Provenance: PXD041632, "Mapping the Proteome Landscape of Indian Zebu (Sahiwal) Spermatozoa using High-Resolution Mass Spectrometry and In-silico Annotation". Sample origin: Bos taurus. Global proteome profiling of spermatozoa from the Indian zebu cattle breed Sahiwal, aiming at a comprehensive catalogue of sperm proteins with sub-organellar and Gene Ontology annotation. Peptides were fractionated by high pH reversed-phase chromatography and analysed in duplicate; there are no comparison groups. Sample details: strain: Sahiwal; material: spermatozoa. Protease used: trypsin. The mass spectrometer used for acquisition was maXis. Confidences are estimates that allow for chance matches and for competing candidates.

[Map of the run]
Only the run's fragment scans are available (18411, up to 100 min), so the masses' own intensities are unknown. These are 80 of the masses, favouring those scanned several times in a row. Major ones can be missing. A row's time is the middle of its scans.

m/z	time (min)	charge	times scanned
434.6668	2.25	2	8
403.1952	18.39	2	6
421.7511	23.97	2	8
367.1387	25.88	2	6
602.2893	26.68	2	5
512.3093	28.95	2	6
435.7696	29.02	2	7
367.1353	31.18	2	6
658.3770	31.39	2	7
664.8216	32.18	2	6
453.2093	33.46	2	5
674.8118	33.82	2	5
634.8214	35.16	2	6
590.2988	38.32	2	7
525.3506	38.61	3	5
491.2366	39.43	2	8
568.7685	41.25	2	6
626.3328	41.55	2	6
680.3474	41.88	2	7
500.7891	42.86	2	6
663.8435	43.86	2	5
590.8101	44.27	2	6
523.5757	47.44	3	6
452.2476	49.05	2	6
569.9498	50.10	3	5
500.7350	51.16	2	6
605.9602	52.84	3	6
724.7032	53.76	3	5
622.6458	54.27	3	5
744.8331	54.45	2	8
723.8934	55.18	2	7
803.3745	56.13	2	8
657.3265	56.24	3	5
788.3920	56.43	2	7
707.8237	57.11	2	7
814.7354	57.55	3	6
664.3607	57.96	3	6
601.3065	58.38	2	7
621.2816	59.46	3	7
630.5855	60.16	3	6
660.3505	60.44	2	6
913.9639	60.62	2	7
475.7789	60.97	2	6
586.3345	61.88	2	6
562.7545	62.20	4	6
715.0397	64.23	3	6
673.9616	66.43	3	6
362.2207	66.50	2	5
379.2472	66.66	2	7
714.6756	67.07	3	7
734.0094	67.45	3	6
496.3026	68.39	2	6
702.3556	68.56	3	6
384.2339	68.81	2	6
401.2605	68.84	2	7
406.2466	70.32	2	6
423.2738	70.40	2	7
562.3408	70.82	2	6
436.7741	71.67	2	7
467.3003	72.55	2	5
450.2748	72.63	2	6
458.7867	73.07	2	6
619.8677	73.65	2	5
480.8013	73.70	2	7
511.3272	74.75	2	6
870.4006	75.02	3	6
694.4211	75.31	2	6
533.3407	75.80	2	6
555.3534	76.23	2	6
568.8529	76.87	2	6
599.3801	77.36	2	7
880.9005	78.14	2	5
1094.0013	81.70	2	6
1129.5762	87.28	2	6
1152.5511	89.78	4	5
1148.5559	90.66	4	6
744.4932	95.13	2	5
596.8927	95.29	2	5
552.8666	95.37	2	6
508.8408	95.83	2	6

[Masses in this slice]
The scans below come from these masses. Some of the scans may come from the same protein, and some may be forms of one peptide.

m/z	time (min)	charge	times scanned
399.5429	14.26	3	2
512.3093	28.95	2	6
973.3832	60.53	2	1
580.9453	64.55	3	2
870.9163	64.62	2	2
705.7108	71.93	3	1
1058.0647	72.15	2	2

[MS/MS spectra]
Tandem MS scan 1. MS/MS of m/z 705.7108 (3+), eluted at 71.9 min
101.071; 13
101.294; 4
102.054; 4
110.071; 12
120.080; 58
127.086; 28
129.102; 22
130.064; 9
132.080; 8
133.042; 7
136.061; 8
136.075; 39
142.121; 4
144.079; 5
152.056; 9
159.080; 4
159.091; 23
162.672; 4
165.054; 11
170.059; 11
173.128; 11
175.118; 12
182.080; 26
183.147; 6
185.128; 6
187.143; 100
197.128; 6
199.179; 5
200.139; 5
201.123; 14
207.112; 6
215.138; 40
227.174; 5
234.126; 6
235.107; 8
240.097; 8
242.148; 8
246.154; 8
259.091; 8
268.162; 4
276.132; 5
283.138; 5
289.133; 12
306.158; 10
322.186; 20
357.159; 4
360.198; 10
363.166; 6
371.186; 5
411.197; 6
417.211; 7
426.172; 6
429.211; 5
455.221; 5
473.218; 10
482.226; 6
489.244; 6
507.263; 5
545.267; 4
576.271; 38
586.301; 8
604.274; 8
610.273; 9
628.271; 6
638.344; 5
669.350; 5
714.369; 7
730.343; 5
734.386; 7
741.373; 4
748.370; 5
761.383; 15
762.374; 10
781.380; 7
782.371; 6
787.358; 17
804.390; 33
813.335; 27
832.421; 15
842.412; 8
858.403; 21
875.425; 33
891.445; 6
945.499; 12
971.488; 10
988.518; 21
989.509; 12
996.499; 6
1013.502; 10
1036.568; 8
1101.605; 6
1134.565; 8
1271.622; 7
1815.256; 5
Annotated peaks:
| m/z | ion |
|---|---|
| 175.118 | y1 |
| 246.154 | y2 |
| 360.198 | y3 |
| 489.244 | y4 |
| 215.138 | b2 |
| 473.218 | b4 |
| 586.301 | b5 |
| 714.369 | b6 |
| 842.412 | b7 |
| 197.128 | b2-H2O |
| 455.221 | b4-H2O |
| 187.143 | a2 |
| 101.071 | Imm-Q |
| 102.054 | Imm-E |
| 133.042 | Imm-C(cam) |
Likeliest peptide: TIEELQQKILC[Carbamidomethyl]AKAENAR (very strong)

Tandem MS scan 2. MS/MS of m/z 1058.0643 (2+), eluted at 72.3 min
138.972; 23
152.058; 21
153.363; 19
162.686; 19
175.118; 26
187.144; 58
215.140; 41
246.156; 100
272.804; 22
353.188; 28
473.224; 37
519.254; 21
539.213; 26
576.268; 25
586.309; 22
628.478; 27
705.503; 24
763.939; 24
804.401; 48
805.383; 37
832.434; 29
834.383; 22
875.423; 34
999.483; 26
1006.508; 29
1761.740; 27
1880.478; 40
The same neutral mass as scan 1, in a different charge state and at about the same time. The peaks in common include that scan's b2, b4, b5, y1 and y2.
Annotated peaks:
| m/z | ion |
|---|---|
| 175.118 | y1 |
| 246.156 | y2 |
| 215.140 | b2 |
| 473.224 | b4 |
| 586.309 | b5 |
| 187.144 | a2 |
Likeliest peptide: TIEELQQKILC[Carbamidomethyl]AKAENAR (strong)

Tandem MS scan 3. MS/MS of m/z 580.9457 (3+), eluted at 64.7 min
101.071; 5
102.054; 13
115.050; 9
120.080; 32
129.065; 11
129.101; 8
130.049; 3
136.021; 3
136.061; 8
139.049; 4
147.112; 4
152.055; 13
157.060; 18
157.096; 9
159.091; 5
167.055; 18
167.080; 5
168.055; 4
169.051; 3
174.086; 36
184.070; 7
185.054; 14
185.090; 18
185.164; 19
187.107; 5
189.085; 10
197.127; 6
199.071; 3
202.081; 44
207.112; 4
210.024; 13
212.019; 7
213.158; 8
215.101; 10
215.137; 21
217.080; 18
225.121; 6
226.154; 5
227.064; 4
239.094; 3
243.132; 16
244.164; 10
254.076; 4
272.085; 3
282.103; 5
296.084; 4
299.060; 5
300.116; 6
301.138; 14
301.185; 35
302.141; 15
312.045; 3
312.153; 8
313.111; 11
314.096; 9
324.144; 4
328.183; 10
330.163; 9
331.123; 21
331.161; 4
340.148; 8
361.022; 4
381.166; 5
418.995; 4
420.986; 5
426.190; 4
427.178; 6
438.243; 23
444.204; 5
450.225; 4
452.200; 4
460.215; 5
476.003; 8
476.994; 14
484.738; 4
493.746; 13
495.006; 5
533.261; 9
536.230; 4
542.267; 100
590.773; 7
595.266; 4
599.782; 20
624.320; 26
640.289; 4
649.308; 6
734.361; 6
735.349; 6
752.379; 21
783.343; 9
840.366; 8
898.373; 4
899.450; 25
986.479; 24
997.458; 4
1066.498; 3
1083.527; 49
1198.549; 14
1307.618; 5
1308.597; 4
Annotated peaks:
| m/z | ion |
|---|---|
| 147.112 | y1 |
| 244.164 | y2 |
| 301.185 | y3 |
| 438.243 | y4 |
| 624.320 | y5 |
| 752.379 | y6 |
| 899.450 | y7 |
| 450.225 | y7^2 |
| 986.479 | y8 |
| 493.746 | y8^2 |
| 1083.527 | y9 |
| 542.267 | y9^2 |
| 1198.549 | y10 |
| 599.782 | y10^2 |
| 649.308 | y11^2 |
| 202.081 | b2 |
| 331.123 | b3 |
| 444.204 | b4 |
| 129.101 | y1-H2O |
| 226.154 | y2-H2O |
| 735.349 | y6-NH3 |
| 484.738 | y8-H2O^2 |
| 1066.498 | y9-NH3 |
| 533.261 | y9-H2O^2 |
| 590.773 | y10-H2O^2 |
| 184.070 | b2-H2O |
| 185.054 | b2-NH3 |
| 313.111 | b3-H2O |
| 314.096 | b3-NH3 |
| 426.190 | b4-H2O |
| 427.178 | b4-NH3 |
| 640.289 | b6-H2O |
| 174.086 | a2 |
| 157.096 | internal PS-CO |
| 167.080 | internal PS-H2O |
| 185.090 | internal PS |
| 185.164 | internal LV-CO |
| 187.107 | internal VD-CO |
| 189.085 | internal SE-CO |
| 199.071 | internal SE-H2O |
| 213.158 | internal LV |
| 215.101 | internal VD |
| 215.137 | internal EL-CO |
| 217.080 | internal SE |
| 225.121 | internal EL-H2O |
| 243.132 | internal EL |
| 300.116 | internal DPS |
| 312.153 | internal VDP |
| 324.144 | internal WH |
| 328.183 | internal LVD |
| 330.163 | internal SEL |
| 381.166 | internal WHG |
| 452.200 | internal QWH |
| 460.215 | internal PSFQ |
| 101.071 | Imm-Q |
| 102.054 | Imm-E |
| 120.080 | Imm-F |
| 159.091 | Imm-W |
Likeliest peptide: NSELVDPSFQWHGPK (very strong)

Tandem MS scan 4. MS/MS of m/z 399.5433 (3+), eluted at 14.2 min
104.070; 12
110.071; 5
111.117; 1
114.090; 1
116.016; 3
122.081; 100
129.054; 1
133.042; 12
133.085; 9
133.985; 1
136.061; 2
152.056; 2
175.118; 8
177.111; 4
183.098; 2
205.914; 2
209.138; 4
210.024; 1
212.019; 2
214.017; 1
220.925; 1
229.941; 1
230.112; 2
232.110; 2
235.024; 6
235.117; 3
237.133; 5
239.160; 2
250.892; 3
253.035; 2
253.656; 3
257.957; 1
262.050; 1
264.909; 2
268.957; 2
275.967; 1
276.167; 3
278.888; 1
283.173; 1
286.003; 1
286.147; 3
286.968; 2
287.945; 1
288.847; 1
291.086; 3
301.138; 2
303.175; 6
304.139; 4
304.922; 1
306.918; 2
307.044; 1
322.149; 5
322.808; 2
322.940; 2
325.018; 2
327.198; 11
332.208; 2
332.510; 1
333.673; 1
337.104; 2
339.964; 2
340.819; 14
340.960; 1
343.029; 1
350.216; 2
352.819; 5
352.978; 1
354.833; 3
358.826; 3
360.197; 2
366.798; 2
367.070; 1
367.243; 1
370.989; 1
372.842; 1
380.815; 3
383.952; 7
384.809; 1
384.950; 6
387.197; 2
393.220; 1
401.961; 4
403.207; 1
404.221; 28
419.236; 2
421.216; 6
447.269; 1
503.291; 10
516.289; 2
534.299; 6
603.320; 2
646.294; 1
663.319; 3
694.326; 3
Annotated peaks:
| m/z | ion |
|---|---|
| 175.118 | y1 |
| 303.175 | y2 |
| 404.221 | y3 |
| 503.291 | y4 |
| 663.319 | y5 |
| 322.149 | b3 |
| 421.216 | b4 |
| 534.299 | b5 |
| 694.326 | b6 |
| 286.147 | y2-NH3 |
| 387.197 | y3-NH3 |
| 646.294 | y5-NH3 |
| 304.139 | b3-H2O |
| 403.207 | b4-H2O |
| 516.289 | b5-H2O |
| 393.220 | a4 |
| 350.216 | internal HVL |
| 447.269 | internal PHVL |
| 110.071 | Imm-H |
| 133.042 | Imm-C(cam) |
Likeliest peptide: SPHVLC[Carbamidomethyl]VTQR (very strong)

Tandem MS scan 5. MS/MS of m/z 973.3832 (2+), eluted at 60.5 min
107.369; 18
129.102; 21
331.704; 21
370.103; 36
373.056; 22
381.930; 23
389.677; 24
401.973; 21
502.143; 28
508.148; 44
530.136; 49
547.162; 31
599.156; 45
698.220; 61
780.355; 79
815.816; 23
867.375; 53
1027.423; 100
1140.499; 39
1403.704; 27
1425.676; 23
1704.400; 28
Annotated peaks:
| m/z | ion |
|---|---|
| 780.355 | y7 |
| 1027.423 | y9 |
| 1140.499 | y10 |
| 547.162 | b4 |
Likeliest peptide: C[Carbamidomethyl]PEC[Carbamidomethyl]C[Carbamidomethyl]VIC[Carbamidomethyl]SPGSYNSR (strong)

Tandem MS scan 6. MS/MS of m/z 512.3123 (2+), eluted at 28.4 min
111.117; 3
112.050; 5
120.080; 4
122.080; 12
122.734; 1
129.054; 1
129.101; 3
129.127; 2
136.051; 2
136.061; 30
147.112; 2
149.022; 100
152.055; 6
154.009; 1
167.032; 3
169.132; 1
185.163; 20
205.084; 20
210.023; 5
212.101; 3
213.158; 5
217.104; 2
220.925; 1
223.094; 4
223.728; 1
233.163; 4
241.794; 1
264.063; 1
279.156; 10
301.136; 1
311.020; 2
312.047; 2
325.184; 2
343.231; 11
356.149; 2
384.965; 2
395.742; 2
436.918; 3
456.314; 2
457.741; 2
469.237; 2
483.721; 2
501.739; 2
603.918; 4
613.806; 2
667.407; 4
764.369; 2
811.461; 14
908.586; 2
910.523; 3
Annotated peaks:
| m/z | ion |
|---|---|
| 147.112 | y1 |
| 343.231 | y3 |
| 456.314 | y4 |
| 667.407 | y6 |
| 811.461 | y8 |
| 910.523 | y9 |
| 213.158 | b2 |
| 129.101 | y1-H2O |
| 185.163 | a2 |
Likeliest peptide: IVGSPNIPVK (very strong)

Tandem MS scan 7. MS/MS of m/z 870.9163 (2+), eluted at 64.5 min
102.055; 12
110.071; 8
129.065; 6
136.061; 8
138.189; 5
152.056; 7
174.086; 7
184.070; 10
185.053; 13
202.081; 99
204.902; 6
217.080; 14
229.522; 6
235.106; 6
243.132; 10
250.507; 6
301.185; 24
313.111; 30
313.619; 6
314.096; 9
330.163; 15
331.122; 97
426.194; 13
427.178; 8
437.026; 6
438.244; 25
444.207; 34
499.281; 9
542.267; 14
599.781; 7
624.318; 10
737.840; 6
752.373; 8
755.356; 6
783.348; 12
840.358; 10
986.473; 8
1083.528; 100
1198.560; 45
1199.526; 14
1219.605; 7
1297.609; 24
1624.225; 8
Same neutral mass as scan 3, in a different charge state and at about the same time. Shared peaks include that scan's y4, y5, y6, y8, y9, y9^2, y10 and y10^2.
Annotated peaks:
| m/z | ion |
|---|---|
| 301.185 | y3 |
| 438.244 | y4 |
| 624.318 | y5 |
| 752.373 | y6 |
| 986.473 | y8 |
| 1083.528 | y9 |
| 542.267 | y9^2 |
| 1198.560 | y10 |
| 599.781 | y10^2 |
| 1297.609 | y11 |
| 202.081 | b2 |
| 331.122 | b3 |
| 444.207 | b4 |
| 755.356 | b7 |
| 184.070 | b2-H2O |
| 185.053 | b2-NH3 |
| 313.111 | b3-H2O |
| 314.096 | b3-NH3 |
| 426.194 | b4-H2O |
| 427.178 | b4-NH3 |
| 174.086 | a2 |
| 217.080 | internal SE |
| 235.106 | internal SF |
| 243.132 | internal EL |
| 330.163 | internal SEL |
| 783.348 | internal PSFQWH |
| 102.055 | Imm-E |
| 110.071 | Imm-H |
Likeliest peptide: NSELVDPSFQWHGPK (very strong)

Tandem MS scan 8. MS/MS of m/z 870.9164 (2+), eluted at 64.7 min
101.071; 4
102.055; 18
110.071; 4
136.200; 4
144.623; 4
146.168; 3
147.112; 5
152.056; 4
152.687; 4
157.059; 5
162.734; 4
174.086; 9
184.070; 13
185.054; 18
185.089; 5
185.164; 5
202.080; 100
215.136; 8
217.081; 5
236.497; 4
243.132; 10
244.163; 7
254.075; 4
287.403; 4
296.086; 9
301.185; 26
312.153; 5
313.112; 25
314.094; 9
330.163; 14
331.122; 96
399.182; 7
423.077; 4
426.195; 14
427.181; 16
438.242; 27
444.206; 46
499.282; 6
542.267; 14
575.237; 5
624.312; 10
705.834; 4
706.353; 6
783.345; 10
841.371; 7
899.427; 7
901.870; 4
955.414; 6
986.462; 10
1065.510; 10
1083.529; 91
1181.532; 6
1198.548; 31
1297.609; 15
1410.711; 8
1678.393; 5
Same precursor as scan 7 and at about the same time. Shared peaks include that scan's b2, b3, b4, y3, y4, y9, y9^2 and y10.
Annotated peaks:
| m/z | ion |
|---|---|
| 147.112 | y1 |
| 244.163 | y2 |
| 301.185 | y3 |
| 438.242 | y4 |
| 1083.529 | y9 |
| 542.267 | y9^2 |
| 1198.548 | y10 |
| 1410.711 | y12 |
| 202.080 | b2 |
| 331.122 | b3 |
| 444.206 | b4 |
| 1065.510 | y9-H2O |
| 1181.532 | y10-NH3 |
| 184.070 | b2-H2O |
| 185.054 | b2-NH3 |
| 313.112 | b3-H2O |
| 314.094 | b3-NH3 |
| 426.195 | b4-H2O |
| 427.181 | b4-NH3 |
| 174.086 | a2 |
| 185.089 | internal PS |
| 215.136 | internal EL-CO |
| 217.081 | internal SE |
| 243.132 | internal EL |
| 312.153 | internal VDP |
| 330.163 | internal SEL |
| 399.182 | internal VDPS |
| 101.071 | Imm-Q |
| 102.055 | Imm-E |
| 110.071 | Imm-H |
Likeliest peptide: NSELVDPSFQWHGPK (very strong)

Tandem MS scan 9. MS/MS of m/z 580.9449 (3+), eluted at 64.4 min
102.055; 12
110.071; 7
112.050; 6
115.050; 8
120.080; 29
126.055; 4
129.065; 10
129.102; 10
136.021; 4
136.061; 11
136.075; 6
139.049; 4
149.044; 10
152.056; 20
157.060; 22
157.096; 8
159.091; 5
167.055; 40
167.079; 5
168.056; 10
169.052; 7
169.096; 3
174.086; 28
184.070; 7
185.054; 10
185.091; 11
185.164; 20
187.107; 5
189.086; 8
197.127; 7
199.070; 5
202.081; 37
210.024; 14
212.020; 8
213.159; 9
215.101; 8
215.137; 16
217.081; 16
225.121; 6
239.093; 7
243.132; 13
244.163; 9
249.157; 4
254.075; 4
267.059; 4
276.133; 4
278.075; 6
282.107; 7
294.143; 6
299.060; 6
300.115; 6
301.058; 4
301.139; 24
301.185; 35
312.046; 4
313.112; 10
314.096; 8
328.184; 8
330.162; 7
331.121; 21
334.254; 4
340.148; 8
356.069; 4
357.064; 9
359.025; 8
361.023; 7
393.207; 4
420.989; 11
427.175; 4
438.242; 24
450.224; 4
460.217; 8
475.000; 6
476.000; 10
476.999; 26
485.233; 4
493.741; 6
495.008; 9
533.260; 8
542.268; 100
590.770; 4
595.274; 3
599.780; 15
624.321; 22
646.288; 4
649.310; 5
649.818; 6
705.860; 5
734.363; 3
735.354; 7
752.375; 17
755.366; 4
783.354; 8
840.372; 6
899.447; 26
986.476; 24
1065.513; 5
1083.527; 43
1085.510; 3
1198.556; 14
Same precursor as scan 3 and at about the same time. The peaks in common include that scan's y7^2, y8, y8^2, y9, y9^2, y10, y10^2 and y11^2.
Annotated peaks:
| m/z | ion |
|---|---|
| 244.163 | y2 |
| 301.185 | y3 |
| 438.242 | y4 |
| 624.321 | y5 |
| 752.375 | y6 |
| 899.447 | y7 |
| 450.224 | y7^2 |
| 986.476 | y8 |
| 493.741 | y8^2 |
| 1083.527 | y9 |
| 542.268 | y9^2 |
| 1198.556 | y10 |
| 599.780 | y10^2 |
| 649.310 | y11^2 |
| 705.860 | y12^2 |
| 202.081 | b2 |
| 331.121 | b3 |
| 129.102 | y1-H2O |
| 735.354 | y6-NH3 |
| 485.233 | y8-NH3^2 |
| 1065.513 | y9-H2O |
| 533.260 | y9-H2O^2 |
| 590.770 | y10-H2O^2 |
| 184.070 | b2-H2O |
| 185.054 | b2-NH3 |
| 313.112 | b3-H2O |
| 314.096 | b3-NH3 |
| 427.175 | b4-NH3 |
| 174.086 | a2 |
| 157.096 | internal PS-CO |
| 167.079 | internal PS-H2O |
| 185.091 | internal PS |
| 185.164 | internal LV-CO |
| 187.107 | internal VD-CO |
| 189.086 | internal SE-CO |
| 199.070 | internal SE-H2O |
| 213.159 | internal LV |
| 215.101 | internal VD |
| 215.137 | internal EL-CO |
| 217.081 | internal SE |
| 225.121 | internal EL-H2O |
| 243.132 | internal EL |
| 276.133 | internal FQ |
| 282.107 | internal DPS-H2O |
| 300.115 | internal DPS |
| 328.184 | internal LVD |
| 330.162 | internal SEL |
| 460.217 | internal PSFQ |
| 783.354 | internal PSFQWH |
| 102.055 | Imm-E |
| 110.071 | Imm-H |
| 120.080 | Imm-F |
| 159.091 | Imm-W |
| 649.818 | y11^2 isotope |
Likeliest peptide: NSELVDPSFQWHGPK (very strong)

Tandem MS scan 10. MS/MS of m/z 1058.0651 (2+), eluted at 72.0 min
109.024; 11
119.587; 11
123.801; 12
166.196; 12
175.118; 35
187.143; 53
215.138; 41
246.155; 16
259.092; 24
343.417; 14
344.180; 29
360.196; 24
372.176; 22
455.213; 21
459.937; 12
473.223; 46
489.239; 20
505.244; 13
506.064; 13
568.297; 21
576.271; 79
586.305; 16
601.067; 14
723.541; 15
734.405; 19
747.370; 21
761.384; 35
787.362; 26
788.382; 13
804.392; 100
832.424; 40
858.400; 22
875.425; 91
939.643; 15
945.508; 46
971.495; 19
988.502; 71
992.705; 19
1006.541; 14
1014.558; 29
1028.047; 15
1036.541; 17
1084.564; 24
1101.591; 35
The same precursor as scan 2 and at about the same time. Recurring here: that scan's b2, b4, b5, y1 and y2.
Annotated peaks:
| m/z | ion |
|---|---|
| 175.118 | y1 |
| 246.155 | y2 |
| 360.196 | y3 |
| 489.239 | y4 |
| 215.138 | b2 |
| 344.180 | b3 |
| 473.223 | b4 |
| 586.305 | b5 |
| 455.213 | b4-H2O |
| 568.297 | b5-H2O |
| 187.143 | a2 |
| 372.176 | internal IEE |
Likeliest peptide: TIEELQQKILC[Carbamidomethyl]AKAENAR (strong)

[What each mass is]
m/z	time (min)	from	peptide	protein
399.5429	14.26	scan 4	SPHVLC[Carbamidomethyl]VTQR	Sperm inner acrosomal membrane protein IAM38 (Q2PMM0)
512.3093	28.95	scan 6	IVGSPNIPVK	Sperm inner acrosomal membrane protein IAM38 (Q2PMM0)
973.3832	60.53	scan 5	C[Carbamidomethyl]PEC[Carbamidomethyl]C[Carbamidomethyl]VIC[Carbamidomethyl]SPGSYNSR	Sperm inner acrosomal membrane protein IAM38 (Q2PMM0)
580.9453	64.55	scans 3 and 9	NSELVDPSFQWHGPK	Sperm inner acrosomal membrane protein IAM38 (Q2PMM0)
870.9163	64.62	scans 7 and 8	NSELVDPSFQWHGPK	Sperm inner acrosomal membrane protein IAM38 (Q2PMM0)
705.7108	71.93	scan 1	TIEELQQKILC[Carbamidomethyl]AKAENAR	-
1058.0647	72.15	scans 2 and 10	TIEELQQKILC[Carbamidomethyl]AKAENAR	-

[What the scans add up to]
- Scans 3, 4, 5, 6, 7, 8 and 9: 4 peptides of Sperm inner acrosomal membrane protein IAM38 (Q2PMM0). These scans cover residues 12-21, 30-39, 42-56 and 265-280 of its 300 residues.